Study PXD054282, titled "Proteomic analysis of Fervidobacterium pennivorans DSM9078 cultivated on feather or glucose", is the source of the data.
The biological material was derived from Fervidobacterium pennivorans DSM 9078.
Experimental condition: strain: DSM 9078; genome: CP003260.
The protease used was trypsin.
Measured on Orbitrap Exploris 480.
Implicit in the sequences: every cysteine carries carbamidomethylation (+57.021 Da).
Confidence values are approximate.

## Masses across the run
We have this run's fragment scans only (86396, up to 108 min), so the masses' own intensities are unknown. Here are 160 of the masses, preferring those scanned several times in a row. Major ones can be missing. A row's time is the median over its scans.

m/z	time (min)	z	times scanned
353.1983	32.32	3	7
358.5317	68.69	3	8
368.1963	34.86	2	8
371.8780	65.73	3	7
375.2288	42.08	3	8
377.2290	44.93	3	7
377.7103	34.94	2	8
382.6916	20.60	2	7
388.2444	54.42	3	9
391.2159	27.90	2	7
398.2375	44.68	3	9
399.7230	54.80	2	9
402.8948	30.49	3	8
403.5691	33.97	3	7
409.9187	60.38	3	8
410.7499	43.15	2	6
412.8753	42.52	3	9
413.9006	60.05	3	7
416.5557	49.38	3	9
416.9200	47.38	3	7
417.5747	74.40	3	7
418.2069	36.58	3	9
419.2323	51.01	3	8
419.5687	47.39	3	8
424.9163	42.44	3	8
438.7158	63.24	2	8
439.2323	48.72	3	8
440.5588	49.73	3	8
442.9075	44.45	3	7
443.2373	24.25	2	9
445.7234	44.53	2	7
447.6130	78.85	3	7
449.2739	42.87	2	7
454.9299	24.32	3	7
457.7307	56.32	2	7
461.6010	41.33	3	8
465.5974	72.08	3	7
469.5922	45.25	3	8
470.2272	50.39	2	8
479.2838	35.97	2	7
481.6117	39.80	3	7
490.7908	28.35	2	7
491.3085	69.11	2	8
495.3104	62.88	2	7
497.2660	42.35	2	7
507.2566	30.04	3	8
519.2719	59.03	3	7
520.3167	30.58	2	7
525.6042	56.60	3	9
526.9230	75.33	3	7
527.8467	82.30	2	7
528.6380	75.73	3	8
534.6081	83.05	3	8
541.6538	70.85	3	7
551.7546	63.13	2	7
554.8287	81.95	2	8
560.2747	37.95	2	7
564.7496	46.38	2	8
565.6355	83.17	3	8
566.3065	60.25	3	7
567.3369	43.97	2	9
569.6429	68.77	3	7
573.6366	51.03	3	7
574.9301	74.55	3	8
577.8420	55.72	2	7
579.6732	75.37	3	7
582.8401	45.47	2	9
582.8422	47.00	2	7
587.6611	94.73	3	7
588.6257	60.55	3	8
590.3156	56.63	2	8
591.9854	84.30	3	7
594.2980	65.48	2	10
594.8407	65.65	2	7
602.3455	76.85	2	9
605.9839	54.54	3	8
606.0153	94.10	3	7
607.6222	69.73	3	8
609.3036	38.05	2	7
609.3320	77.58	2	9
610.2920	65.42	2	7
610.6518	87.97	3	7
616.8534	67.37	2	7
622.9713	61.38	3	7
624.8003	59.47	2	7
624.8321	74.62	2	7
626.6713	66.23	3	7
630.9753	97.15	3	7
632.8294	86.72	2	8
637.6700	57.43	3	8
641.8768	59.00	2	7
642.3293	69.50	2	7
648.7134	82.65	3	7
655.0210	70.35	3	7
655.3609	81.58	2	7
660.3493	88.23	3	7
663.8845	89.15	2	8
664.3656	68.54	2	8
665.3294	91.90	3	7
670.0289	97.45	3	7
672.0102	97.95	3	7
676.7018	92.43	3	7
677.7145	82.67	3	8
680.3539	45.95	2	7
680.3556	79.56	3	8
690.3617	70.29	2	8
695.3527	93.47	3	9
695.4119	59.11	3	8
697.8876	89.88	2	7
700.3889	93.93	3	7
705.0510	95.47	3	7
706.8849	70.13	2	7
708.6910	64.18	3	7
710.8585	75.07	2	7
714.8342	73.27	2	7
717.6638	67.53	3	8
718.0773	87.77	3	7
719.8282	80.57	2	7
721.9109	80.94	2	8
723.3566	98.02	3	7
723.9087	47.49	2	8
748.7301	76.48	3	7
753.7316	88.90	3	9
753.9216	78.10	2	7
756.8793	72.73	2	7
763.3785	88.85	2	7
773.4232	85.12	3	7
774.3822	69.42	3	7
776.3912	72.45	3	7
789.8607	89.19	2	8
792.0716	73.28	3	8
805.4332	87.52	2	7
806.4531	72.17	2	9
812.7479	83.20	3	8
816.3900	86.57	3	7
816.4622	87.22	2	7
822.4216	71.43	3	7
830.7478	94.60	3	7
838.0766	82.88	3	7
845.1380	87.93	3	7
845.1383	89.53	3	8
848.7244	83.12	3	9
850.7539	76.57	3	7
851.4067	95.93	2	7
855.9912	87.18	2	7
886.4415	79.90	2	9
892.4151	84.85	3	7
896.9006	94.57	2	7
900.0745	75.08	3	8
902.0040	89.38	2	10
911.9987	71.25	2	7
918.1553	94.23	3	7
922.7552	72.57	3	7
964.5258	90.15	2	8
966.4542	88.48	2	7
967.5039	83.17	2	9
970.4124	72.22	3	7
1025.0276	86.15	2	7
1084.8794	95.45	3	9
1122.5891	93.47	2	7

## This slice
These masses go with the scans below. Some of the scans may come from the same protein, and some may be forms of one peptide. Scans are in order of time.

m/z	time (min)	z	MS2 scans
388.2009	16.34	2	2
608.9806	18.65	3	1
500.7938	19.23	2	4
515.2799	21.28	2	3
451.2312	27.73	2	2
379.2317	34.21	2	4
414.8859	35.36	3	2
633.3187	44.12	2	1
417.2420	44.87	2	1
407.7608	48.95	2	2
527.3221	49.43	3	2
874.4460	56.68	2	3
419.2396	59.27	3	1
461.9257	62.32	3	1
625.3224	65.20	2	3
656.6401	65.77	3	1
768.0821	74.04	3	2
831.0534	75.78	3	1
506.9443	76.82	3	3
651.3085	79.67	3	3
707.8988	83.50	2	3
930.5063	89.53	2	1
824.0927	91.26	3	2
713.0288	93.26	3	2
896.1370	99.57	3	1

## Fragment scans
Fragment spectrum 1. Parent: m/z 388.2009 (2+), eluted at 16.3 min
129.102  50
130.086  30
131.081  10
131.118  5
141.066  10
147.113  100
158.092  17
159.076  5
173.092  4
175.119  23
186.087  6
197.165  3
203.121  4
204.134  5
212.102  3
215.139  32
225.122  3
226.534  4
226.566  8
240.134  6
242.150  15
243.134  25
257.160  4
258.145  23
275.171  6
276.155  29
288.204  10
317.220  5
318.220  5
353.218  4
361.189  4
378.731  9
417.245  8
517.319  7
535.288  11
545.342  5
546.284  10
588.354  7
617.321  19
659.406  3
Match: GTAEEIR (85%) or something unlisted (15%)
From: Adenylosuccinate lyase (Ferpe_1988, H9UEU3)
Annotation:
129.102  50 unknown
130.086  30 unknown
131.081  10 a2
131.118  5 unknown
141.066  10 b2-H2O
147.113  100 unknown
158.092  17 y1-NH3
159.076  5 b2
173.092  4 unknown
175.119  23 y1
186.087  6 unknown
197.165  3 unknown
203.121  4 unknown
204.134  5 unknown
212.102  3 b3-H2O
215.139  32 unknown
225.122  3 unknown
226.534  4 unknown
226.566  8 unknown
240.134  6 unknown
242.150  15 unknown
243.134  25 unknown
257.160  4 unknown
258.145  23 unknown
275.171  6 unknown
276.155  29 unknown
288.204  10 y2
317.220  5 unknown
318.220  5 unknown
353.218  4 unknown
361.189  4 unknown
378.731  9 unknown
417.245  8 y3
517.319  7 unknown
535.288  11 unknown
545.342  5 unknown
546.284  10 y4
588.354  7 unknown
617.321  19 y5
659.406  3 unknown

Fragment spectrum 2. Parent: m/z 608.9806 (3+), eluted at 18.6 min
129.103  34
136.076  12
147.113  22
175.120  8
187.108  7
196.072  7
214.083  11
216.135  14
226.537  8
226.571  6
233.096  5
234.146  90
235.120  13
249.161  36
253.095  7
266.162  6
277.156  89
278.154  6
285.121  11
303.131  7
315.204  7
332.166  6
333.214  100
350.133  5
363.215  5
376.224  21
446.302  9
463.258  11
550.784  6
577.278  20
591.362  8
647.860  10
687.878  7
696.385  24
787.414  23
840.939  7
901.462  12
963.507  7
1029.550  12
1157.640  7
Match: GSSAMPHKKNPILCER (99%)
From: Adenylosuccinate lyase (Ferpe_1988, H9UEU3)
Annotation:
129.103  34 unknown
136.076  12 unknown
147.113  22 unknown
175.120  8 y1
187.108  7 unknown
196.072  7 unknown
214.083  11 b3-H2O
216.135  14 unknown
226.537  8 unknown
226.571  6 unknown
233.096  5 unknown
234.146  90 unknown
235.120  13 unknown
249.161  36 unknown
253.095  7 unknown
266.162  6 unknown
277.156  89 unknown
278.154  6 unknown
285.121  11 b4-H2O
303.131  7 b4
315.204  7 unknown
332.166  6 unknown
333.214  100 unknown
350.133  5 unknown
363.215  5 int(PHK)
376.224  21 unknown
446.302  9 unknown
463.258  11 unknown
550.784  6 unknown
577.278  20 y4
591.362  8 unknown
647.860  10 y10++
687.878  7 y11-NH3++
696.385  24 y11++
787.414  23 y6
840.939  7 y14++
901.462  12 y7
963.507  7 unknown
1029.550  12 y8
1157.640  7 y9

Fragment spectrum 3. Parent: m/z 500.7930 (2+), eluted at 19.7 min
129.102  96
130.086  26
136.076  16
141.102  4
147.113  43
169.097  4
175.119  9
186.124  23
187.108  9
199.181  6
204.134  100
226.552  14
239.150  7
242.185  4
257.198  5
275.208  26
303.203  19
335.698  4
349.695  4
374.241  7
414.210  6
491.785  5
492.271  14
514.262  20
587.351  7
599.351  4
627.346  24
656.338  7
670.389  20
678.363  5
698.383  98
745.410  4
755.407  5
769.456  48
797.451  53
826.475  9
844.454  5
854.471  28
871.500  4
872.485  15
Match: VREEIAVGK (99%)
From: Adenylosuccinate lyase (Ferpe_1988, H9UEU3)
Annotation:
129.102  96 y1-H2O
130.086  26 y1-NH3
136.076  16 unknown
141.102  4 unknown
147.113  43 y1
169.097  4 unknown
175.119  9 unknown
186.124  23 y2-H2O
187.108  9 y2-NH3
199.181  6 unknown
204.134  100 y2
226.552  14 unknown
239.150  7 b2-NH3
242.185  4 unknown
257.198  5 unknown
275.208  26 unknown
303.203  19 y3
335.698  4 unknown
349.695  4 b6++
374.241  7 y4
414.210  6 unknown
491.785  5 precursor-H2O++
492.271  14 unknown
514.262  20 b4
587.351  7 unknown
599.351  4 a5
627.346  24 b5
656.338  7 unknown
670.389  20 a6
678.363  5 unknown
698.383  98 b6
745.410  4 y7
755.407  5 unknown
769.456  48 a7
797.451  53 b7
826.475  9 a8
844.454  5 unknown
854.471  28 b8
871.500  4 unknown
872.485  15 unknown

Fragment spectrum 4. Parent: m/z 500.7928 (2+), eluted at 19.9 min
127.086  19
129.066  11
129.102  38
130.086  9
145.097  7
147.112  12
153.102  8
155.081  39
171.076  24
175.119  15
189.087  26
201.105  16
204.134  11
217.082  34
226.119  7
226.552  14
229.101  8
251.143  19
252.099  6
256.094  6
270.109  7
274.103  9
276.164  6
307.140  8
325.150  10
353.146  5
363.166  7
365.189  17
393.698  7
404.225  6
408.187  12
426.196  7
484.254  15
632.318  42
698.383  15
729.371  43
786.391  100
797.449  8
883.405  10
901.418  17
Same precursor as scan 3 and at about the same time. Shared peaks include scan 3's b6, b7, y1 and y2.
Match: VREEIAVGK (90%)
From: Adenylosuccinate lyase (Ferpe_1988, H9UEU3)
Annotation:
127.086  19 unknown
129.066  11 unknown
129.102  38 y1-H2O
130.086  9 y1-NH3
145.097  7 unknown
147.112  12 y1
153.102  8 unknown
155.081  39 unknown
171.076  24 unknown
175.119  15 unknown
189.087  26 unknown
201.105  16 unknown
204.134  11 y2
217.082  34 unknown
226.119  7 unknown
226.552  14 unknown
229.101  8 unknown
251.143  19 unknown
252.099  6 unknown
256.094  6 unknown
270.109  7 unknown
274.103  9 unknown
276.164  6 unknown
307.140  8 unknown
325.150  10 unknown
353.146  5 unknown
363.166  7 unknown
365.189  17 unknown
393.698  7 unknown
404.225  6 unknown
408.187  12 unknown
426.196  7 unknown
484.254  15 unknown
632.318  42 unknown
698.383  15 b6
729.371  43 unknown
786.391  100 unknown
797.449  8 b7
883.405  10 unknown
901.418  17 unknown

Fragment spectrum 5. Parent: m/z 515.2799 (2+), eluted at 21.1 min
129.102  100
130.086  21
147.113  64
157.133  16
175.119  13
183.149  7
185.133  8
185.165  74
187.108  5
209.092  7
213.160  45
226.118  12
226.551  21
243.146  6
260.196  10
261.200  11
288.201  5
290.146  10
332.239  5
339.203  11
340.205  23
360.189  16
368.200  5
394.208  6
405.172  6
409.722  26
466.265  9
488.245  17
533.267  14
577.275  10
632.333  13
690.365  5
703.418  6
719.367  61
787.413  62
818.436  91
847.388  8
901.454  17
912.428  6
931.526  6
Compared with scan 2, the neutral mass is about 795.37 Da lighter. Recurring here: that scan's y1, y4, y6 and y7.
Match: KNPILCER (99%)
From: Adenylosuccinate lyase (Ferpe_1988, H9UEU3)
Annotation:
129.102  100 unknown
130.086  21 unknown
147.113  64 unknown
157.133  16 unknown
175.119  13 y1
183.149  7 unknown
185.133  8 unknown
185.165  74 unknown
187.108  5 unknown
209.092  7 unknown
213.160  45 unknown
226.118  12 b2-NH3
226.551  21 unknown
243.146  6 b2
260.196  10 unknown
261.200  11 unknown
288.201  5 unknown
290.146  10 unknown
332.239  5 unknown
339.203  11 unknown
340.205  23 unknown
360.189  16 unknown
368.200  5 unknown
394.208  6 y6++
405.172  6 unknown
409.722  26 unknown
466.265  9 unknown
488.245  17 unknown
533.267  14 unknown
577.275  10 y4
632.333  13 unknown
690.365  5 y5
703.418  6 unknown
719.367  61 unknown
787.413  62 y6
818.436  91 unknown
847.388  8 unknown
901.454  17 y7
912.428  6 unknown
931.526  6 unknown

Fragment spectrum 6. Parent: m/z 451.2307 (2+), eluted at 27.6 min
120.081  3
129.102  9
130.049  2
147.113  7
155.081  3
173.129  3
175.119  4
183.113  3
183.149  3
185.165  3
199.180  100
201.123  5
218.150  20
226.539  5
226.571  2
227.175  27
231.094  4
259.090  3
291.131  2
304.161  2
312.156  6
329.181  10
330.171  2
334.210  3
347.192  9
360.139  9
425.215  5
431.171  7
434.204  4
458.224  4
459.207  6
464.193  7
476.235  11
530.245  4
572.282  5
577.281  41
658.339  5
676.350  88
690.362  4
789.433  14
Against scan 5, this peptide measures about 128.10 Da lighter. The peaks in common include scan 5's y1, y4 and y5.
Match: NPILCER (90%)
From: Adenylosuccinate lyase (Ferpe_1988, H9UEU3)
Annotation:
120.081  3 unknown
129.102  9 unknown
130.049  2 unknown
147.113  7 unknown
155.081  3 unknown
173.129  3 unknown
175.119  4 y1
183.113  3 unknown
183.149  3 unknown
185.165  3 unknown
199.180  100 unknown
201.123  5 unknown
218.150  20 unknown
226.539  5 unknown
226.571  2 unknown
227.175  27 unknown
231.094  4 unknown
259.090  3 unknown
291.131  2 unknown
304.161  2 y2
312.156  6 unknown
329.181  10 unknown
330.171  2 unknown
334.210  3 unknown
347.192  9 unknown
360.139  9 unknown
425.215  5 unknown
431.171  7 unknown
434.204  4 unknown
458.224  4 unknown
459.207  6 unknown
464.193  7 y3
476.235  11 unknown
530.245  4 unknown
572.282  5 unknown
577.281  41 y4
658.339  5 unknown
676.350  88 unknown
690.362  4 y5
789.433  14 unknown
Probably co-isolated: LIVTEEAK/2 at m/z 451.76, with y1 147.113 | y2 218.150 | b2 227.175 | y3 347.192 | y4 476.235 | y6 676.350 | y7 789.433

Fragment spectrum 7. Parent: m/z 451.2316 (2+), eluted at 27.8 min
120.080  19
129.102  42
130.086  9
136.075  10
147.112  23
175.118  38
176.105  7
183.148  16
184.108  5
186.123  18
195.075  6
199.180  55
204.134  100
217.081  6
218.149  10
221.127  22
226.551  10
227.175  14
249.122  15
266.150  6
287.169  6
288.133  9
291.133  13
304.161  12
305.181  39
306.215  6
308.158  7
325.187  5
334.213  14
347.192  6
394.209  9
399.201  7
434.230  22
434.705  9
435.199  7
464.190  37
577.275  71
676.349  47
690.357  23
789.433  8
The same precursor as scan 6 and at about the same time. Recurring here: that scan's y1, y2, y3, y4 and y5.
Match: NPILCER (99%)
From: Adenylosuccinate lyase (Ferpe_1988, H9UEU3)
Annotation:
120.080  19 unknown
129.102  42 unknown
130.086  9 unknown
136.075  10 unknown
147.112  23 unknown
175.118  38 y1
176.105  7 unknown
183.148  16 unknown
184.108  5 a2
186.123  18 unknown
195.075  6 b2-NH3
199.180  55 unknown
204.134  100 unknown
217.081  6 unknown
218.149  10 unknown
221.127  22 unknown
226.551  10 unknown
227.175  14 unknown
249.122  15 unknown
266.150  6 unknown
287.169  6 unknown
288.133  9 unknown
291.133  13 unknown
304.161  12 y2
305.181  39 unknown
306.215  6 unknown
308.158  7 b3-NH3
325.187  5 b3
334.213  14 unknown
347.192  6 unknown
394.209  9 y6++
399.201  7 unknown
434.230  22 unknown
434.705  9 unknown
435.199  7 unknown
464.190  37 y3
577.275  71 y4
676.349  47 unknown
690.357  23 y5
789.433  8 unknown

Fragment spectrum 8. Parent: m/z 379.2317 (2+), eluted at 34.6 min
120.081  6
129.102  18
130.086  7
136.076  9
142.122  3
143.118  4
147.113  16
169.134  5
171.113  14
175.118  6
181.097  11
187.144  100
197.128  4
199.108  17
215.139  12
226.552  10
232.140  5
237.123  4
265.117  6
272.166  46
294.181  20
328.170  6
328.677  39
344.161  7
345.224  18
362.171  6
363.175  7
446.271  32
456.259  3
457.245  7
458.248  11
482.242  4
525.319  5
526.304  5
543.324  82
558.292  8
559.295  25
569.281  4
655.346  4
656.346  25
Match: TLPTIGR (99%)
From: Adenylosuccinate lyase (Ferpe_1988, H9UEU3)
Annotation:
120.081  6 unknown
129.102  18 unknown
130.086  7 unknown
136.076  9 unknown
142.122  3 unknown
143.118  4 int(IG-CO)
147.113  16 unknown
169.134  5 unknown
171.113  14 int(IG)
175.118  6 y1
181.097  11 int(PT-H2O)
187.144  100 a2
197.128  4 b2-H2O
199.108  17 int(PT)
215.139  12 b2
226.552  10 unknown
232.140  5 y2
237.123  4 unknown
265.117  6 unknown
272.166  46 y5++
294.181  20 b3-H2O
328.170  6 unknown
328.677  39 unknown
344.161  7 unknown
345.224  18 y3
362.171  6 unknown
363.175  7 unknown
446.271  32 y4
456.259  3 unknown
457.245  7 unknown
458.248  11 unknown
482.242  4 unknown
525.319  5 y5-H2O
526.304  5 unknown
543.324  82 y5
558.292  8 unknown
559.295  25 unknown
569.281  4 unknown
655.346  4 unknown
656.346  25 unknown

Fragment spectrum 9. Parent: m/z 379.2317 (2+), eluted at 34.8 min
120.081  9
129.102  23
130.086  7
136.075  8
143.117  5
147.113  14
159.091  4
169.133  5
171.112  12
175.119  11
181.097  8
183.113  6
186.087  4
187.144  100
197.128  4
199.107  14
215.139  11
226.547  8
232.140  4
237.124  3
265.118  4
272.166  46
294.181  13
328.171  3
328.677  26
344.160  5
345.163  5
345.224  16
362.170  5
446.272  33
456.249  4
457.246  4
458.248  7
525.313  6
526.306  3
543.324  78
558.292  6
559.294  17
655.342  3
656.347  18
Same precursor as scan 8 and at about the same time. The peaks in common include that scan's b2, y1, y2, y3, y4, y5 and y5++.
Match: TLPTIGR (98%)
From: Adenylosuccinate lyase (Ferpe_1988, H9UEU3)
Annotation:
120.081  9 unknown
129.102  23 unknown
130.086  7 unknown
136.075  8 unknown
143.117  5 int(IG-CO)
147.113  14 unknown
159.091  4 unknown
169.133  5 unknown
171.112  12 int(IG)
175.119  11 y1
181.097  8 int(PT-H2O)
183.113  6 unknown
186.087  4 unknown
187.144  100 a2
197.128  4 b2-H2O
199.107  14 int(PT)
215.139  11 b2
226.547  8 unknown
232.140  4 y2
237.124  3 unknown
265.118  4 unknown
272.166  46 y5++
294.181  13 b3-H2O
328.171  3 unknown
328.677  26 unknown
344.160  5 unknown
345.163  5 unknown
345.224  16 y3
362.170  5 unknown
446.272  33 y4
456.249  4 unknown
457.246  4 unknown
458.248  7 unknown
525.313  6 y5-H2O
526.306  3 unknown
543.324  78 y5
558.292  6 unknown
559.294  17 unknown
655.342  3 unknown
656.347  18 unknown

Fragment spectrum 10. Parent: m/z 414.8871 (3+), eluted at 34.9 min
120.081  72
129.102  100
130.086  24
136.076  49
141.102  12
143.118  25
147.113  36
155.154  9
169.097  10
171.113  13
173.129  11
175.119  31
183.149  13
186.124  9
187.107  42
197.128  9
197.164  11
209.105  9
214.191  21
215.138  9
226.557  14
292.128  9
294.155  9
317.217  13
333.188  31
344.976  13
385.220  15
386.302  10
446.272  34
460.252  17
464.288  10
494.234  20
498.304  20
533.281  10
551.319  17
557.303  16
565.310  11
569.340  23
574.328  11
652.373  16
Match: GVHAEPTSFGLK (99%)
From: Adenylosuccinate lyase (Ferpe_1988, H9UEU3)
Annotation:
120.081  72 F immonium
129.102  100 a2
130.086  24 y1-NH3
136.076  49 unknown
141.102  12 unknown
143.118  25 unknown
147.113  36 y1
155.154  9 unknown
169.097  10 unknown
171.113  13 unknown
173.129  11 unknown
175.119  31 unknown
183.149  13 unknown
186.124  9 unknown
187.107  42 unknown
197.128  9 unknown
197.164  11 unknown
209.105  9 unknown
214.191  21 unknown
215.138  9 unknown
226.557  14 unknown
292.128  9 int(SFG)
294.155  9 b3
317.217  13 y3
333.188  31 unknown
344.976  13 unknown
385.220  15 unknown
386.302  10 unknown
446.272  34 unknown
460.252  17 unknown
464.288  10 y4
494.234  20 b5
498.304  20 unknown
533.281  10 unknown
551.319  17 y5
557.303  16 unknown
565.310  11 unknown
569.340  23 unknown
574.328  11 unknown
652.373  16 y6

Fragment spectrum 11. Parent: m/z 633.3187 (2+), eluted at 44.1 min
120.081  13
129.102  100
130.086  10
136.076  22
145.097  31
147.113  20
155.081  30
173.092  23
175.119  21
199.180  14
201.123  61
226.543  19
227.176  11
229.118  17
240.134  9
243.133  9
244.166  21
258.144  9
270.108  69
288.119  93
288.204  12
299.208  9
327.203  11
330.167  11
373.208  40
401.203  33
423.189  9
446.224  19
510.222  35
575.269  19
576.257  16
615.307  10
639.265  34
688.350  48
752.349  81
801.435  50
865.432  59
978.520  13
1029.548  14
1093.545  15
Match: ATDIILESM[Oxidation]EK (99%)
From: Adenylosuccinate lyase (Ferpe_1988, H9UEU3)
Annotation:
120.081  13 unknown
129.102  100 y1-H2O
130.086  10 y1-NH3
136.076  22 unknown
145.097  31 a2
147.113  20 y1
155.081  30 b2-H2O
173.092  23 b2
175.119  21 unknown
199.180  14 int(II-CO)
201.123  61 int(DI-CO)
226.543  19 unknown
227.176  11 int(II)
229.118  17 int(DI)
240.134  9 unknown
243.133  9 int(LE)
244.166  21 unknown
258.144  9 y2-H2O
270.108  69 b3-H2O
288.119  93 b3
288.204  12 unknown
299.208  9 unknown
327.203  11 unknown
330.167  11 int(TDI)
373.208  40 a4
401.203  33 b4
423.189  9 y3
446.224  19 y4-CH4SO
510.222  35 y4
575.269  19 y5-CH4SO
576.257  16 unknown
615.307  10 unknown
639.265  34 y5
688.350  48 y6-CH4SO
752.349  81 y6
801.435  50 y7-CH4SO
865.432  59 y7
978.520  13 y8
1029.548  14 y9-CH4SO
1093.545  15 y9

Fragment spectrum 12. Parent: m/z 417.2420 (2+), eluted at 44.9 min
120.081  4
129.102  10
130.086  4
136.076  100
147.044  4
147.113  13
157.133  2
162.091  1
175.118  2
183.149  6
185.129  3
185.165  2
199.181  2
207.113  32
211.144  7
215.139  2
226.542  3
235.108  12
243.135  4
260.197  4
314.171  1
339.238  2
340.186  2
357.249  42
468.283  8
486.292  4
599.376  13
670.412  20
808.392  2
Match: YALEPLK (99%)
From: Adenylosuccinate lyase (Ferpe_1988, H9UEU3)
Annotation:
120.081  4 unknown
129.102  10 y1-H2O
130.086  4 y1-NH3
136.076  100 Y immonium
147.044  4 unknown
147.113  13 y1
157.133  2 int(AL-CO)
162.091  1 unknown
175.118  2 unknown
183.149  6 int(PL-CO)
185.129  3 int(AL)
185.165  2 unknown
199.181  2 unknown
207.113  32 a2
211.144  7 int(PL)
215.139  2 int(LE-CO)
226.542  3 unknown
235.108  12 b2
243.135  4 int(LE)
260.197  4 y2
314.171  1 int(ALE)
339.238  2 y3-H2O
340.186  2 int(LEP)
357.249  42 y3
468.283  8 y4-H2O
486.292  4 y4
599.376  13 y5
670.412  20 y6
808.392  2 unknown

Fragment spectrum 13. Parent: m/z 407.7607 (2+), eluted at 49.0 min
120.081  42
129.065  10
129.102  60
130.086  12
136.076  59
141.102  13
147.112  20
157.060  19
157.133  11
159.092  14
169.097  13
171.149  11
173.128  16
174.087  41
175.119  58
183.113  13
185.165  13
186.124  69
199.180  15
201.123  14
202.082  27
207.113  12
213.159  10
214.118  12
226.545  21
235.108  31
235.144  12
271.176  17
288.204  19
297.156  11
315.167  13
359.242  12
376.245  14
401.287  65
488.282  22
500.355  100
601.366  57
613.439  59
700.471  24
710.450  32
Match: NSLVLIR (99%)
From: Adenylosuccinate lyase (Ferpe_1988, H9UEU3)
Annotation:
120.081  42 unknown
129.065  10 unknown
129.102  60 unknown
130.086  12 unknown
136.076  59 unknown
141.102  13 unknown
147.112  20 unknown
157.060  19 unknown
157.133  11 unknown
159.092  14 unknown
169.097  13 unknown
171.149  11 unknown
173.128  16 unknown
174.087  41 a2
175.119  58 y1
183.113  13 unknown
185.165  13 unknown
186.124  69 unknown
199.180  15 unknown
201.123  14 unknown
202.082  27 b2
207.113  12 unknown
213.159  10 unknown
214.118  12 unknown
226.545  21 unknown
235.108  31 unknown
235.144  12 unknown
271.176  17 y2-NH3
288.204  19 y2
297.156  11 b3-H2O
315.167  13 b3
359.242  12 unknown
376.245  14 unknown
401.287  65 y3
488.282  22 unknown
500.355  100 y4
601.366  57 unknown
613.439  59 y5
700.471  24 y6
710.450  32 unknown

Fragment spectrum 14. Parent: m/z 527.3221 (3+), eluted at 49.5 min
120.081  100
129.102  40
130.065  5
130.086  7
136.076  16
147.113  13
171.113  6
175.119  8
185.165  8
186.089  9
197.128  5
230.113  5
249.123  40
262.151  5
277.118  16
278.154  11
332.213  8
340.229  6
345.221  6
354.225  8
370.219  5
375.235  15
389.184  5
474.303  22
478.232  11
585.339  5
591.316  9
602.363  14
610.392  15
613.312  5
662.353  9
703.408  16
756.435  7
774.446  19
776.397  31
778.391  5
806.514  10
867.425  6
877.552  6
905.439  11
Match: LGLKPTPVATQVISR (99%)
From: Adenylosuccinate lyase (Ferpe_1988, H9UEU3)
Annotation:
120.081  100 unknown
129.102  40 unknown
130.065  5 unknown
130.086  7 unknown
136.076  16 unknown
147.113  13 unknown
171.113  6 b2
175.119  8 y1
185.165  8 unknown
186.089  9 unknown
197.128  5 unknown
230.113  5 unknown
249.123  40 unknown
262.151  5 y2
277.118  16 unknown
278.154  11 unknown
332.213  8 unknown
340.229  6 unknown
345.221  6 b7-H2O++
354.225  8 b7++
370.219  5 unknown
375.235  15 y3
389.184  5 unknown
474.303  22 y4
478.232  11 unknown
585.339  5 y5-NH3
591.316  9 unknown
602.363  14 y5
610.392  15 b6
613.312  5 unknown
662.353  9 unknown
703.408  16 y6
756.435  7 y7-H2O
774.446  19 y7
776.397  31 unknown
778.391  5 unknown
806.514  10 b8
867.425  6 unknown
877.552  6 b9
905.439  11 unknown

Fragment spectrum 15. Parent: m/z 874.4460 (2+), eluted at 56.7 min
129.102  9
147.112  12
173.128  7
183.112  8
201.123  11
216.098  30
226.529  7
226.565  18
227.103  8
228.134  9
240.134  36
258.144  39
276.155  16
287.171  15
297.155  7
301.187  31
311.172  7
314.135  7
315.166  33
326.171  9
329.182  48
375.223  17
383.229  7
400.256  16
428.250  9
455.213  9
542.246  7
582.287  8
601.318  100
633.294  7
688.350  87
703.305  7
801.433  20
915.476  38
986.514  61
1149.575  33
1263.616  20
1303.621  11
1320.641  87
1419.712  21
Match: LSGAVGNYANISPEVEK (99%)
From: Adenylosuccinate lyase (Ferpe_1988, H9UEU3)
Annotation:
129.102  9 y1-H2O
147.112  12 y1
173.128  7 a2
183.112  8 b2-H2O
201.123  11 b2
216.098  30 int(SGA)
226.529  7 unknown
226.565  18 unknown
227.103  8 int(PE)
228.134  9 int(NI)
240.134  36 b3-H2O
258.144  39 b3
276.155  16 y2
287.171  15 unknown
297.155  7 int(NIS-H2O)
301.187  31 a4
311.172  7 b4-H2O
314.135  7 int(SPE)
315.166  33 int(NIS)
326.171  9 int(PEV)
329.182  48 b4
375.223  17 y3
383.229  7 unknown
400.256  16 a5
428.250  9 b5
455.213  9 int(PEVE)
542.246  7 unknown
582.287  8 b7-NH3
601.318  100 y5
633.294  7 unknown
688.350  87 y6
703.305  7 unknown
801.433  20 y7
915.476  38 y8
986.514  61 y9
1149.575  33 y10
1263.616  20 y11
1303.621  11 y12-NH3
1320.641  87 y12
1419.712  21 y13

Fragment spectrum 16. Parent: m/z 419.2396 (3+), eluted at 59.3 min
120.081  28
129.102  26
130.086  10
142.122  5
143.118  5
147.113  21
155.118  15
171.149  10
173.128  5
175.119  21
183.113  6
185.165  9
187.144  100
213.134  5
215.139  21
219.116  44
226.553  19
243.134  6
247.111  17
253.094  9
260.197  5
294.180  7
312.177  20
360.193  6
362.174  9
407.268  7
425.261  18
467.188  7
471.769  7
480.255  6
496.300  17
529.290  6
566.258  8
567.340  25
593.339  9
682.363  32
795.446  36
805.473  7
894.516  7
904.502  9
Match: VVDHDVIAFIK (98%)
From: Adenylosuccinate lyase (Ferpe_1988, H9UEU3)
Annotation:
120.081  28 F immonium
129.102  26 y1-H2O
130.086  10 y1-NH3
142.122  5 unknown
143.118  5 unknown
147.113  21 y1
155.118  15 unknown
171.149  10 a2
173.128  5 unknown
175.119  21 unknown
183.113  6 unknown
185.165  9 unknown
187.144  100 unknown
213.134  5 unknown
215.139  21 unknown
219.116  44 unknown
226.553  19 unknown
243.134  6 unknown
247.111  17 unknown
253.094  9 unknown
260.197  5 y2
294.180  7 unknown
312.177  20 unknown
360.193  6 unknown
362.174  9 unknown
407.268  7 y3
425.261  18 unknown
467.188  7 unknown
471.769  7 y8++
480.255  6 unknown
496.300  17 unknown
529.290  6 y9++
566.258  8 b5
567.340  25 unknown
593.339  9 unknown
682.363  32 unknown
795.446  36 unknown
805.473  7 y7
894.516  7 unknown
904.502  9 unknown

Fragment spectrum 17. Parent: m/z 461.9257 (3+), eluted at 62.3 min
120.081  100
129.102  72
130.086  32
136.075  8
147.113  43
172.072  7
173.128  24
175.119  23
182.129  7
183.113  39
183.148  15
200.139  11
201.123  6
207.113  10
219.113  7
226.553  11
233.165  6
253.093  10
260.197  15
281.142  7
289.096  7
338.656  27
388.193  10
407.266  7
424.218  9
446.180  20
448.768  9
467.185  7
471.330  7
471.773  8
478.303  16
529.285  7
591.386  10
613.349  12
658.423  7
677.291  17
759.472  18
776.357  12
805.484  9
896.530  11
Against scan 16, this peptide measures about 128.06 Da heavier. Recurring here: scan 16's y1, y2, y3, y7, y8++ and y9++.
Match: QVVDHDVIAFIK (99%)
From: Adenylosuccinate lyase (Ferpe_1988, H9UEU3)
Annotation:
120.081  100 F immonium
129.102  72 y1-H2O
130.086  32 y1-NH3
136.075  8 unknown
147.113  43 y1
172.072  7 unknown
173.128  24 unknown
175.119  23 unknown
182.129  7 unknown
183.113  39 unknown
183.148  15 unknown
200.139  11 a2
201.123  6 unknown
207.113  10 unknown
219.113  7 int(AF)
226.553  11 unknown
233.165  6 unknown
253.093  10 int(DH)
260.197  15 y2
281.142  7 b5-H2O++
289.096  7 unknown
338.656  27 b6-H2O++
388.193  10 b7-H2O++
407.266  7 y3
424.218  9 b4-H2O
446.180  20 unknown
448.768  9 unknown
467.185  7 int(VDHD)
471.330  7 unknown
471.773  8 y8++
478.303  16 y4
529.285  7 y9++
591.386  10 y5
613.349  12 unknown
658.423  7 unknown
677.291  17 b6-NH3
759.472  18 unknown
776.357  12 b7-NH3
805.484  9 y7
896.530  11 unknown

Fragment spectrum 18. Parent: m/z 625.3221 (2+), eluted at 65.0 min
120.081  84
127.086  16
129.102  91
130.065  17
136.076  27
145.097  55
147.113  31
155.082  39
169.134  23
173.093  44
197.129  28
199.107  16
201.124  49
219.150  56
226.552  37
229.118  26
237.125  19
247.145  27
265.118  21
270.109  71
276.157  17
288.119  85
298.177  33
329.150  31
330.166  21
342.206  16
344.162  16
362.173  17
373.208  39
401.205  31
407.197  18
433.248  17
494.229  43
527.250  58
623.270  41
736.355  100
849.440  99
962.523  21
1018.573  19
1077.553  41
Compared with scan 11, this peptide measures about 15.99 Da lighter. Shared peaks include that scan's b2, b3, b4 and y1. Shifted by that mass: that scan's y3 to 407.197, y4 to 494.229, y5 to 623.270, y6 to 736.355, y7 to 849.440.
Match: ATDIILESMEK (99%)
From: Adenylosuccinate lyase (Ferpe_1988, H9UEU3)
Annotation:
120.081  84 unknown
127.086  16 unknown
129.102  91 y1-H2O
130.065  17 unknown
136.076  27 unknown
145.097  55 a2
147.113  31 y1
155.082  39 b2-H2O
169.134  23 unknown
173.093  44 b2
197.129  28 unknown
199.107  16 unknown
201.124  49 int(DI-CO)
219.150  56 unknown
226.552  37 unknown
229.118  26 int(DI)
237.125  19 unknown
247.145  27 unknown
265.118  21 unknown
270.109  71 b3-H2O
276.157  17 y2
288.119  85 b3
298.177  33 unknown
329.150  31 unknown
330.166  21 int(TDI)
342.206  16 int(DII)
344.162  16 unknown
362.173  17 unknown
373.208  39 a4
401.205  31 b4
407.197  18 y3
433.248  17 unknown
494.229  43 y4
527.250  58 unknown
623.270  41 y5
736.355  100 y6
849.440  99 y7
962.523  21 y8
1018.573  19 unknown
1077.553  41 y9

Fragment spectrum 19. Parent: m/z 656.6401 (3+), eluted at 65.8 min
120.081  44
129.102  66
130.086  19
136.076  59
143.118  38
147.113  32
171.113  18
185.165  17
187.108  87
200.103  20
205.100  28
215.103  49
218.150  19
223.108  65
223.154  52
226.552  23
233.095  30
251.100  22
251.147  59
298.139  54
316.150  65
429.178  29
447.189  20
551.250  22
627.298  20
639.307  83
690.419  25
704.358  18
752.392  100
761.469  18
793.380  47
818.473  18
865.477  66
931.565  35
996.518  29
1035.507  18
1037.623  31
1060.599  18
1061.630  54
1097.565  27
Match: SYAQVAFENM[Oxidation]ALWHER (60%) or something unlisted (40%)
From: Adenylosuccinate lyase (Ferpe_1988, H9UEU3), if the peptide is right
Annotation:
120.081  44 F immonium
129.102  66 unknown
130.086  19 unknown
136.076  59 Y immonium
143.118  38 unknown
147.113  32 unknown
171.113  18 unknown
185.165  17 unknown
187.108  87 unknown
200.103  20 unknown
205.100  28 unknown
215.103  49 unknown
218.150  19 unknown
223.108  65 a2
223.154  52 unknown
226.552  23 unknown
233.095  30 b2-H2O
251.100  22 b2
251.147  59 unknown
298.139  54 unknown
316.150  65 unknown
429.178  29 unknown
447.189  20 unknown
551.250  22 unknown
627.298  20 y4
639.307  83 unknown
690.419  25 unknown
704.358  18 unknown
752.392  100 unknown
761.469  18 unknown
793.380  47 unknown
818.473  18 unknown
865.477  66 unknown
931.565  35 unknown
996.518  29 unknown
1035.507  18 unknown
1037.623  31 unknown
1060.599  18 unknown
1061.630  54 unknown
1097.565  27 unknown
Probably co-isolated: DVTMIIGNGYTK/2 at m/z 656.34, with y1 147.113 | b2 215.103 | b3 316.150 | b4 447.189 | y6 639.307 | y7 752.392 | y8 865.477 | y9 996.518 | y10 1097.565

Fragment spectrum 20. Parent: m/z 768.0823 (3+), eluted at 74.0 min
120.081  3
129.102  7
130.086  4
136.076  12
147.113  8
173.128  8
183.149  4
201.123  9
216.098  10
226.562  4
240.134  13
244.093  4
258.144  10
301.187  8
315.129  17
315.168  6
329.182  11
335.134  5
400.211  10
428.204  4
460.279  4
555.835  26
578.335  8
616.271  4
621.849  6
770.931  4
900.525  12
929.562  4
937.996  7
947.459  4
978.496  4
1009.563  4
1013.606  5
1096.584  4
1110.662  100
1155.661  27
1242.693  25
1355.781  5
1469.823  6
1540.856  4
Against scan 15, the neutral mass is about 554.35 Da heavier. Recurring here: scan 15's b2, b3, b4 and y1. Moved by the same mass: that scan's y3 to 929.562 (y8 here), y5 to 1155.661 (y10 here), y6 to 1242.693 (y11 here), y7 to 1355.781 (y12 here), y8 to 1469.823 (y13 here).
Match: LSGAVGNYANISPEVEKIALEK (99%)
From: Adenylosuccinate lyase (Ferpe_1988, H9UEU3)
Annotation:
120.081  3 unknown
129.102  7 y1-H2O
130.086  4 y1-NH3
136.076  12 Y immonium
147.113  8 y1
173.128  8 a2
183.149  4 unknown
201.123  9 b2
216.098  10 int(SGA)
226.562  4 unknown
240.134  13 b3-H2O
244.093  4 unknown
258.144  10 b3
301.187  8 a4
315.129  17 unknown
315.168  6 int(NIS)
329.182  11 b4
335.134  5 int(GNY)
400.211  10 unknown
428.204  4 unknown
460.279  4 y4
555.835  26 unknown
578.335  8 y10++
616.271  4 unknown
621.849  6 y11++
770.931  4 y14++
900.525  12 unknown
929.562  4 y8
937.996  7 y17++
947.459  4 b10
978.496  4 unknown
1009.563  4 unknown
1013.606  5 unknown
1096.584  4 unknown
1110.662  100 unknown
1155.661  27 y10
1242.693  25 y11
1355.781  5 y12
1469.823  6 y13
1540.856  4 y14

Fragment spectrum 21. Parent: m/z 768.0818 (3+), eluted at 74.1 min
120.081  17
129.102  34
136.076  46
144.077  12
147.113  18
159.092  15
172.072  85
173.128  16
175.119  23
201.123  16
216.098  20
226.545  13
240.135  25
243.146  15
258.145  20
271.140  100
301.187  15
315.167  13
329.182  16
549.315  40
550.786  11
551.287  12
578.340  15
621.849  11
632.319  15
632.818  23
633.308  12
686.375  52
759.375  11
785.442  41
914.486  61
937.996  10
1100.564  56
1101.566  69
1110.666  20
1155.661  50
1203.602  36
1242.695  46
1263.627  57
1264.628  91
The same precursor as scan 20 and at about the same time. Shared peaks include scan 20's b3, b4, y1, y10, y10++, y11, y11++ and y17++.
Match: LSGAVGNYANISPEVEKIALEK (90%)
From: Adenylosuccinate lyase (Ferpe_1988, H9UEU3)
Annotation:
120.081  17 unknown
129.102  34 y1-H2O
136.076  46 Y immonium
144.077  12 unknown
147.113  18 y1
159.092  15 unknown
172.072  85 unknown
173.128  16 a2
175.119  23 unknown
201.123  16 b2
216.098  20 int(SGA)
226.545  13 unknown
240.135  25 b3-H2O
243.146  15 unknown
258.145  20 b3
271.140  100 int(VGN)
301.187  15 a4
315.167  13 int(NIS)
329.182  16 b4
549.315  40 unknown
550.786  11 unknown
551.287  12 unknown
578.340  15 y10++
621.849  11 y11++
632.319  15 unknown
632.818  23 unknown
633.308  12 unknown
686.375  52 unknown
759.375  11 unknown
785.442  41 unknown
914.486  61 unknown
937.996  10 y17++
1100.564  56 unknown
1101.566  69 unknown
1110.666  20 unknown
1155.661  50 y10
1203.602  36 unknown
1242.695  46 y11
1263.627  57 unknown
1264.628  91 unknown

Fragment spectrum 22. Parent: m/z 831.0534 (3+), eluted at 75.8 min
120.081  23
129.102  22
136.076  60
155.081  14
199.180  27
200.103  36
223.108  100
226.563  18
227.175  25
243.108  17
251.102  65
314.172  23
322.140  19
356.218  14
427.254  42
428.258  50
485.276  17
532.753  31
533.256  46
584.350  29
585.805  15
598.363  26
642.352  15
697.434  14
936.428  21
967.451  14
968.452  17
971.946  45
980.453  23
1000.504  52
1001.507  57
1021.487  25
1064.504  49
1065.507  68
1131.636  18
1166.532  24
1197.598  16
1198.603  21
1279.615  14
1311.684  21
Match: SYAQVAFENMALWHERDISHS (99%)
From: Adenylosuccinate lyase (Ferpe_1988, H9UEU3)
Annotation:
120.081  23 F immonium
129.102  22 unknown
136.076  60 Y immonium
155.081  14 unknown
199.180  27 unknown
200.103  36 unknown
223.108  100 a2
226.563  18 unknown
227.175  25 unknown
243.108  17 y2
251.102  65 b2
314.172  23 unknown
322.140  19 b3
356.218  14 unknown
427.254  42 unknown
428.258  50 unknown
485.276  17 unknown
532.753  31 unknown
533.256  46 unknown
584.350  29 unknown
585.805  15 unknown
598.363  26 unknown
642.352  15 unknown
697.434  14 unknown
936.428  21 y15++
967.451  14 b16++
968.452  17 unknown
971.946  45 y16++
980.453  23 y8
1000.504  52 unknown
1001.507  57 unknown
1021.487  25 y17++
1064.504  49 unknown
1065.507  68 unknown
1131.636  18 unknown
1166.532  24 y9
1197.598  16 unknown
1198.603  21 unknown
1279.615  14 y10
1311.684  21 unknown

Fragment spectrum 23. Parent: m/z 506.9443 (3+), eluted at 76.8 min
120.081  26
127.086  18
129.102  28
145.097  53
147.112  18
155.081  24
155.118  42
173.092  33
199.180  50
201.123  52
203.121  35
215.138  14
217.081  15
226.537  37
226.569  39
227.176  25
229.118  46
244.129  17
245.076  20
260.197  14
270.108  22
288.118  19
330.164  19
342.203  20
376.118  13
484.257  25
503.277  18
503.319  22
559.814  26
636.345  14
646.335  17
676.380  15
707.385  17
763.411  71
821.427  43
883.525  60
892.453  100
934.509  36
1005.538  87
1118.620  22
Relative to scan 18, the neutral mass is about 269.18 Da heavier. The peaks in common include that scan's b2 and b3. Moved by the same mass: scan 18's y3 to 676.380 (y5 here), y4 to 763.411 (y6 here), y5 to 892.453 (y7 here), y6 to 1005.538 (y8 here), y7 to 1118.620 (y9 here).
Match: ATDIILESMEKLR (99%)
From: Adenylosuccinate lyase (Ferpe_1988, H9UEU3)
Annotation:
120.081  26 unknown
127.086  18 unknown
129.102  28 unknown
145.097  53 a2
147.112  18 unknown
155.081  24 b2-H2O
155.118  42 unknown
173.092  33 b2
199.180  50 unknown
201.123  52 unknown
203.121  35 unknown
215.138  14 unknown
217.081  15 unknown
226.537  37 unknown
226.569  39 unknown
227.176  25 unknown
229.118  46 unknown
244.129  17 unknown
245.076  20 unknown
260.197  14 unknown
270.108  22 b3-H2O
288.118  19 b3
330.164  19 int(TDI)
342.203  20 int(DII)
376.118  13 unknown
484.257  25 unknown
503.277  18 y8++
503.319  22 unknown
559.814  26 y9++
636.345  14 unknown
646.335  17 unknown
676.380  15 y5
707.385  17 unknown
763.411  71 y6
821.427  43 unknown
883.525  60 unknown
892.453  100 y7
934.509  36 unknown
1005.538  87 y8
1118.620  22 y9
Probably co-isolated: VMEDILNAFREGK/3 at m/z 507.93, with y1 147.112 | y5 636.345 | y6 707.385 | y7 821.427 | y8 934.509

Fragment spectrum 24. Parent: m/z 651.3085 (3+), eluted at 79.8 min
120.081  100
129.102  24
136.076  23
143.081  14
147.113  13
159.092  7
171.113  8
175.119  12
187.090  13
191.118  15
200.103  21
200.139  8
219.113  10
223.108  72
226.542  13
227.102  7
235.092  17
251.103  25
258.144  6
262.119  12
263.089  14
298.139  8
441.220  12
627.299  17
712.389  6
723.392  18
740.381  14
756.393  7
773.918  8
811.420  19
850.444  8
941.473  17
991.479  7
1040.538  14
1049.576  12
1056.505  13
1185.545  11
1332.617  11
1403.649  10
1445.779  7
Relative to scan 22, this peptide measures about 539.23 Da lighter. Shared peaks include that scan's b2. Shifted by that mass: that scan's y8 to 441.220 (y3 here), y9 to 627.299 (y4 here), y10 to 740.381 (y5 here).
Match: SYAQVAFENMALWHER (99%)
From: Adenylosuccinate lyase (Ferpe_1988, H9UEU3)
Annotation:
120.081  100 F immonium
129.102  24 unknown
136.076  23 Y immonium
143.081  14 unknown
147.113  13 unknown
159.092  7 W immonium
171.113  8 int(VA)
175.119  12 y1
187.090  13 unknown
191.118  15 int(AF-CO)
200.103  21 int(AQ)
200.139  8 unknown
219.113  10 int(AF)
223.108  72 a2
226.542  13 unknown
227.102  7 unknown
235.092  17 unknown
251.103  25 b2
258.144  6 unknown
262.119  12 unknown
263.089  14 unknown
298.139  8 unknown
441.220  12 y3
627.299  17 y4
712.389  6 unknown
723.392  18 unknown
740.381  14 y5
756.393  7 unknown
773.918  8 unknown
811.420  19 y6
850.444  8 unknown
941.473  17 unknown
991.479  7 unknown
1040.538  14 unknown
1049.576  12 unknown
1056.505  13 y8
1185.545  11 y9
1332.617  11 y10
1403.649  10 y11
1445.779  7 unknown

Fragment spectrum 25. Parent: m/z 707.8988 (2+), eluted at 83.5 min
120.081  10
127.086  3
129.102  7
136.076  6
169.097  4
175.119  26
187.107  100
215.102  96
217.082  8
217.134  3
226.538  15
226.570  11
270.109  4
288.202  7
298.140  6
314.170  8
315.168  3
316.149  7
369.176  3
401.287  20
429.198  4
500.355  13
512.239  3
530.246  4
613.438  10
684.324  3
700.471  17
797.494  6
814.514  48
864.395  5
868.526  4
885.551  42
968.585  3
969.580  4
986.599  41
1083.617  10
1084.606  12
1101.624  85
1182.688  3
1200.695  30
Compared with scan 13, this peptide measures about 600.28 Da heavier. Shared peaks include scan 13's y1, y2, y3, y4, y5 and y6.
Match: DVVDTANSLVLIR (99%)
From: Adenylosuccinate lyase (Ferpe_1988, H9UEU3)
Annotation:
120.081  10 unknown
127.086  3 unknown
129.102  7 unknown
136.076  6 unknown
169.097  4 unknown
175.119  26 y1
187.107  100 a2
215.102  96 b2
217.082  8 int(DT)
217.134  3 unknown
226.538  15 unknown
226.570  11 unknown
270.109  4 unknown
288.202  7 y2
298.140  6 int(VDT-H2O)
314.170  8 b3
315.168  3 int(NSL)
316.149  7 int(VDT)
369.176  3 unknown
401.287  20 y3
429.198  4 b4
500.355  13 y4
512.239  3 b5-H2O
530.246  4 b5
613.438  10 y5
684.324  3 unknown
700.471  17 y6
797.494  6 y7-NH3
814.514  48 y7
864.395  5 unknown
868.526  4 y8-NH3
885.551  42 y8
968.585  3 y9-H2O
969.580  4 y9-NH3
986.599  41 y9
1083.617  10 y10-H2O
1084.606  12 y10-NH3
1101.624  85 y10
1182.688  3 y11-H2O
1200.695  30 y11

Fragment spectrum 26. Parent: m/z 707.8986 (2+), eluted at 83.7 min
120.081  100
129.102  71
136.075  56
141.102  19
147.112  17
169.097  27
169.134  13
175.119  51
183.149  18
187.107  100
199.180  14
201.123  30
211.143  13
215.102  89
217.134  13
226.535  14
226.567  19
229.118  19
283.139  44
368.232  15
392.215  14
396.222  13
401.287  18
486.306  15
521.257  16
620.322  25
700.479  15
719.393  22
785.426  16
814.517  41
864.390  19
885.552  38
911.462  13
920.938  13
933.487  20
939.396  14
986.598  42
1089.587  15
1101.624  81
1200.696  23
The same precursor as scan 25 and at about the same time. Recurring here: that scan's y1, y3, y6, y7, y8, y9, y10 and y11.
Match: DVVDTANSLVLIR (99%)
From: Adenylosuccinate lyase (Ferpe_1988, H9UEU3)
Annotation:
120.081  100 unknown
129.102  71 unknown
136.075  56 unknown
141.102  19 unknown
147.112  17 unknown
169.097  27 unknown
169.134  13 unknown
175.119  51 y1
183.149  18 unknown
187.107  100 a2
199.180  14 unknown
201.123  30 int(SL)
211.143  13 unknown
215.102  89 b2
217.134  13 unknown
226.535  14 unknown
226.567  19 unknown
229.118  19 unknown
283.139  44 unknown
368.232  15 unknown
392.215  14 unknown
396.222  13 unknown
401.287  18 y3
486.306  15 unknown
521.257  16 unknown
620.322  25 unknown
700.479  15 y6
719.393  22 unknown
785.426  16 unknown
814.517  41 y7
864.390  19 unknown
885.552  38 y8
911.462  13 unknown
920.938  13 unknown
933.487  20 unknown
939.396  14 unknown
986.598  42 y9
1089.587  15 unknown
1101.624  81 y10
1200.696  23 y11

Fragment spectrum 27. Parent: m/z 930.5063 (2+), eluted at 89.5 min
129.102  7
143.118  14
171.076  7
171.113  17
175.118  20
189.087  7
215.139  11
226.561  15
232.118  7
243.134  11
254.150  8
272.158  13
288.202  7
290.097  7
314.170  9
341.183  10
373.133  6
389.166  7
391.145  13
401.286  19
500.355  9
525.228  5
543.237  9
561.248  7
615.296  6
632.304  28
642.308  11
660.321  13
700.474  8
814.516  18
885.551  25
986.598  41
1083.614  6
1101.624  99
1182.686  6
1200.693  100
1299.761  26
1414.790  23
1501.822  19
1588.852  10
Against scan 25, the neutral mass is about 445.21 Da heavier. Recurring here: scan 25's y3, y4, y6, y7, y8, y9, y10 and y11. Shifted by that mass: scan 25's b2 to 660.321 (b7 here).
Match: GLTSSDVVDTANSLVLIR (99%)
From: Adenylosuccinate lyase (Ferpe_1988, H9UEU3)
Annotation:
129.102  7 unknown
143.118  14 a2
171.076  7 int(TS-H2O)
171.113  17 b2
175.118  20 y1
189.087  7 int(TS)
215.139  11 int(LT)
226.561  15 unknown
232.118  7 unknown
243.134  11 unknown
254.150  8 b3-H2O
272.158  13 b3
288.202  7 y2
290.097  7 int(SSD)
314.170  9 int(DVV)
341.183  10 b4-H2O
373.133  6 unknown
389.166  7 int(SSDV)
391.145  13 int(TSSD)
401.286  19 y3
500.355  9 y4
525.228  5 unknown
543.237  9 b6-H2O
561.248  7 b6
615.296  6 unknown
632.304  28 unknown
642.308  11 b7-H2O
660.321  13 b7
700.474  8 y6
814.516  18 y7
885.551  25 y8
986.598  41 y9
1083.614  6 y10-H2O
1101.624  99 y10
1182.686  6 y11-H2O
1200.693  100 y11
1299.761  26 y12
1414.790  23 y13
1501.822  19 y14
1588.852  10 y15

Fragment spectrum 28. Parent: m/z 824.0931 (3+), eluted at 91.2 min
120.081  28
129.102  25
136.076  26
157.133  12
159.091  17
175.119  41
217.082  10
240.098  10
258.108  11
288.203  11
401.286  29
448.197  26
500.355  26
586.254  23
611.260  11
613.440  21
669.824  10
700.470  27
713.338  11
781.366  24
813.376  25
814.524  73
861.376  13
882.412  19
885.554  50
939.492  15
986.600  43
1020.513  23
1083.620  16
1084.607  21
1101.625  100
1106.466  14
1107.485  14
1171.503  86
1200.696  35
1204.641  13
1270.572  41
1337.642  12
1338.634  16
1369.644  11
Relative to scan 27, this peptide measures about 610.26 Da heavier. Recurring here: scan 27's y2, y3, y4, y6, y8, y9, y10 and y11. Moved by the same mass: scan 27's b2 to 781.366 (b6 here), b3 to 882.412 (b7 here), b6 to 1171.503 (b10 here), b7 to 1270.572 (b11 here).
Match: YFHYGLTSSDVVDTANSLVLIR (99%)
From: Adenylosuccinate lyase (Ferpe_1988, H9UEU3)
Annotation:
120.081  28 F immonium
129.102  25 unknown
136.076  26 Y immonium
157.133  12 unknown
159.091  17 unknown
175.119  41 y1
217.082  10 int(DT)
240.098  10 unknown
258.108  11 unknown
288.203  11 y2
401.286  29 y3
448.197  26 b3
500.355  26 y4
586.254  23 b10++
611.260  11 b4
613.440  21 y5
669.824  10 unknown
700.470  27 y6
713.338  11 unknown
781.366  24 b6
813.376  25 unknown
814.524  73 unknown
861.376  13 unknown
882.412  19 b7
885.554  50 y8
939.492  15 unknown
986.600  43 y9
1020.513  23 unknown
1083.620  16 y10-H2O
1084.607  21 y10-NH3
1101.625  100 y10
1106.466  14 unknown
1107.485  14 unknown
1171.503  86 b10
1200.696  35 y11
1204.641  13 unknown
1270.572  41 b11
1337.642  12 unknown
1338.634  16 unknown
1369.644  11 b12

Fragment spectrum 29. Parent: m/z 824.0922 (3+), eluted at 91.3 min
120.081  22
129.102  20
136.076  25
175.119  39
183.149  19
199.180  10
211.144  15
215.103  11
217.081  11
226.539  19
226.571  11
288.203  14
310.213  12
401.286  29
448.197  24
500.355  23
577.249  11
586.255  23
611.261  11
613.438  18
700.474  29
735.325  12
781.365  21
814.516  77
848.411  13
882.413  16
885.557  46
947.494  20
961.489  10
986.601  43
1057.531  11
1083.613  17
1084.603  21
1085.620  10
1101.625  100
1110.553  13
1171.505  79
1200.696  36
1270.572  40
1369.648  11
Same precursor as scan 28 and at about the same time. Recurring here: scan 28's y3, y4, y5, y6, y8, y9, y10 and y11.
Match: YFHYGLTSSDVVDTANSLVLIR (99%)
From: Adenylosuccinate lyase (Ferpe_1988, H9UEU3)
Annotation:
120.081  22 F immonium
129.102  20 unknown
136.076  25 Y immonium
175.119  39 y1
183.149  19 unknown
199.180  10 unknown
211.144  15 unknown
215.103  11 int(DV)
217.081  11 int(DT)
226.539  19 unknown
226.571  11 unknown
288.203  14 y2
310.213  12 unknown
401.286  29 y3
448.197  24 b3
500.355  23 y4
577.249  11 b10-H2O++
586.255  23 b10++
611.261  11 b4
613.438  18 y5
700.474  29 y6
735.325  12 unknown
781.365  21 b6
814.516  77 y7
848.411  13 unknown
882.413  16 b7
885.557  46 y8
947.494  20 unknown
961.489  10 unknown
986.601  43 y9
1057.531  11 unknown
1083.613  17 y10-H2O
1084.603  21 y10-NH3
1085.620  10 unknown
1101.625  100 y10
1110.553  13 unknown
1171.505  79 b10
1200.696  36 y11
1270.572  40 b11
1369.648  11 b12

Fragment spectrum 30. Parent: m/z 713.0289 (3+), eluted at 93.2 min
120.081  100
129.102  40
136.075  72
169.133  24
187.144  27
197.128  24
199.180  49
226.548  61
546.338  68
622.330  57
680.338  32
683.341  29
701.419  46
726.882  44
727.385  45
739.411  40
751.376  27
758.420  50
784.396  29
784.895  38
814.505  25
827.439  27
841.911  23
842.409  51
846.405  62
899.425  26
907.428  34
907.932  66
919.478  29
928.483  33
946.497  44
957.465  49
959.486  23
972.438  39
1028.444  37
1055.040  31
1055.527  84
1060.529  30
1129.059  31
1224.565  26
Match: RYILPDSTMTIYYMLEK (90%)
From: Adenylosuccinate lyase (Ferpe_1988, H9UEU3)
Annotation:
120.081  100 unknown
129.102  40 y1-H2O
136.075  72 Y immonium
169.133  24 unknown
187.144  27 unknown
197.128  24 unknown
199.180  49 unknown
226.548  61 unknown
546.338  68 b4
622.330  57 unknown
680.338  32 unknown
683.341  29 y5
701.419  46 unknown
726.882  44 unknown
727.385  45 unknown
739.411  40 unknown
751.376  27 unknown
758.420  50 b6
784.396  29 unknown
784.895  38 unknown
814.505  25 unknown
827.439  27 b7-H2O
841.911  23 unknown
842.409  51 unknown
846.405  62 y6
899.425  26 unknown
907.428  34 unknown
907.932  66 unknown
919.478  29 unknown
928.483  33 b8-H2O
946.497  44 b8
957.465  49 unknown
959.486  23 y7
972.438  39 unknown
1028.444  37 unknown
1055.040  31 unknown
1055.527  84 unknown
1060.529  30 y8
1129.059  31 unknown
1224.565  26 unknown

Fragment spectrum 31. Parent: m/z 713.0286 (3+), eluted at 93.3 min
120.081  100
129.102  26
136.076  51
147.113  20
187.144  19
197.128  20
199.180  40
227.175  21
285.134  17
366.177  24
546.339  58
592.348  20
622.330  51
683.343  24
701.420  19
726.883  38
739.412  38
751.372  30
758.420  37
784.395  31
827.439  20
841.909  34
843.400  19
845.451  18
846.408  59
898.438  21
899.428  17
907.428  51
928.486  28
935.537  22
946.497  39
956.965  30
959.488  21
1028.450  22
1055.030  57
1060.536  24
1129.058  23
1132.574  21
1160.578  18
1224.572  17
The same precursor as scan 30 and at about the same time. The peaks in common include that scan's b4, b6, b8, y5, y6, y7 and y8.
Match: RYILPDSTMTIYYMLEK (99%)
From: Adenylosuccinate lyase (Ferpe_1988, H9UEU3)
Annotation:
120.081  100 unknown
129.102  26 y1-H2O
136.076  51 Y immonium
147.113  20 y1
187.144  19 unknown
197.128  20 unknown
199.180  40 unknown
227.175  21 unknown
285.134  17 unknown
366.177  24 unknown
546.339  58 b4
592.348  20 unknown
622.330  51 unknown
683.343  24 y5
701.420  19 unknown
726.883  38 unknown
739.412  38 unknown
751.372  30 unknown
758.420  37 b6
784.395  31 unknown
827.439  20 b7-H2O
841.909  34 unknown
843.400  19 unknown
845.451  18 b7
846.408  59 y6
898.438  21 unknown
899.428  17 unknown
907.428  51 unknown
928.486  28 b8-H2O
935.537  22 unknown
946.497  39 b8
956.965  30 unknown
959.488  21 y7
1028.450  22 unknown
1055.030  57 unknown
1060.536  24 y8
1129.058  23 unknown
1132.574  21 unknown
1160.578  18 b10-H2O
1224.572  17 unknown

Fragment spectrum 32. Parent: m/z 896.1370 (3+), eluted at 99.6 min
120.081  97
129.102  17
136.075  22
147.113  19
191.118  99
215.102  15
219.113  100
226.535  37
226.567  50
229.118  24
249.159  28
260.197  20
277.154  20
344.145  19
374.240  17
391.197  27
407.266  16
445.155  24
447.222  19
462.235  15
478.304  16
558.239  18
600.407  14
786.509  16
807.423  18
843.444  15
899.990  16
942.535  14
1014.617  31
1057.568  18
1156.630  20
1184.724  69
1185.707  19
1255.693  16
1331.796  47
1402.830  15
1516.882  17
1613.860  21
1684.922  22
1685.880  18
Against scan 17, the neutral mass is about 1302.63 Da heavier. The peaks in common include scan 17's y1, y2, y3 and y4.
Match: AFIDVDDILATEQVVDHDVIAFIK (99%)
From: Adenylosuccinate lyase (Ferpe_1988, H9UEU3)
Annotation:
120.081  97 F immonium
129.102  17 y1-H2O
136.075  22 unknown
147.113  19 y1
191.118  99 a2
215.102  15 int(DV)
219.113  100 b2
226.535  37 unknown
226.567  50 unknown
229.118  24 int(ID)
249.159  28 unknown
260.197  20 y2
277.154  20 unknown
344.145  19 int(DDI)
374.240  17 unknown
391.197  27 unknown
407.266  16 y3
445.155  24 int(DVDD)
447.222  19 b4
462.235  15 unknown
478.304  16 y4
558.239  18 unknown
600.407  14 unknown
786.509  16 unknown
807.423  18 y14++
843.444  15 unknown
899.990  16 unknown
942.535  14 y8
1014.617  31 unknown
1057.568  18 y9
1156.630  20 y10
1184.724  69 unknown
1185.707  19 unknown
1255.693  16 y11
1331.796  47 unknown
1402.830  15 unknown
1516.882  17 unknown
1613.860  21 y14
1684.922  22 y15
1685.880  18 unknown

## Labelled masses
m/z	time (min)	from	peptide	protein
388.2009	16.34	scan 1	GTAEEIR	Adenylosuccinate lyase (H9UEU3)
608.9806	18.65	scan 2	GSSAMPHKKNPILCER	Adenylosuccinate lyase (H9UEU3)
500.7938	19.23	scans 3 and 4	VREEIAVGK	Adenylosuccinate lyase (H9UEU3)
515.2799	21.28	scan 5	KNPILCER	Adenylosuccinate lyase (H9UEU3)
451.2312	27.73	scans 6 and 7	NPILCER	Adenylosuccinate lyase (H9UEU3)
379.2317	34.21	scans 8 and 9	TLPTIGR	Adenylosuccinate lyase (H9UEU3)
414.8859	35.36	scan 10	GVHAEPTSFGLK	Adenylosuccinate lyase (H9UEU3)
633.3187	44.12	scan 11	ATDIILESM[Oxidation]EK	Adenylosuccinate lyase (H9UEU3)
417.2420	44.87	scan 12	YALEPLK	Adenylosuccinate lyase (H9UEU3)
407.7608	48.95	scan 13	NSLVLIR	Adenylosuccinate lyase (H9UEU3)
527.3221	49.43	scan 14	LGLKPTPVATQVISR	Adenylosuccinate lyase (H9UEU3)
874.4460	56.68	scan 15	LSGAVGNYANISPEVEK	Adenylosuccinate lyase (H9UEU3)
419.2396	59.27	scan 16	VVDHDVIAFIK	Adenylosuccinate lyase (H9UEU3)
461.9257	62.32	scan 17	QVVDHDVIAFIK	Adenylosuccinate lyase (H9UEU3)
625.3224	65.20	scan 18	ATDIILESMEK	Adenylosuccinate lyase (H9UEU3)
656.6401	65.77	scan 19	SYAQVAFENM[Oxidation]ALWHER (uncertain)	Adenylosuccinate lyase (H9UEU3), if the peptide is right
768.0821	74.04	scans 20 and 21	LSGAVGNYANISPEVEKIALEK	Adenylosuccinate lyase (H9UEU3)
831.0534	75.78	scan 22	SYAQVAFENMALWHERDISHS	Adenylosuccinate lyase (H9UEU3)
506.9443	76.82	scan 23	ATDIILESMEKLR	Adenylosuccinate lyase (H9UEU3)
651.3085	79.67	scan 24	SYAQVAFENMALWHER	Adenylosuccinate lyase (H9UEU3)
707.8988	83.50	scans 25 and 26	DVVDTANSLVLIR	Adenylosuccinate lyase (H9UEU3)
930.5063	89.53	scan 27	GLTSSDVVDTANSLVLIR	Adenylosuccinate lyase (H9UEU3)
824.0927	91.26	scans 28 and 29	YFHYGLTSSDVVDTANSLVLIR	Adenylosuccinate lyase (H9UEU3)
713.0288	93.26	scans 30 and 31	RYILPDSTMTIYYMLEK	Adenylosuccinate lyase (H9UEU3)
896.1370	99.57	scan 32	AFIDVDDILATEQVVDHDVIAFIK	Adenylosuccinate lyase (H9UEU3)

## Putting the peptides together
- Scans 1, 2, 3, 4, 5, 6, 7, 8, 9, 10, 11, 12, 13, 14, 15, 16, 17, 18, 20, 21, 22, 23, 24, 25, 26, 27, 28, 29, 30, 31 and 32: 23 peptides of Adenylosuccinate lyase (Ferpe_1988, H9UEU3). These scans cover residues 5-11, 43-49, 52-75, 87-121, 133-139, 142-153, 171-216, 261-276, 286-306 and 310-326 of its 431 residues. Scan 19 may belong here too.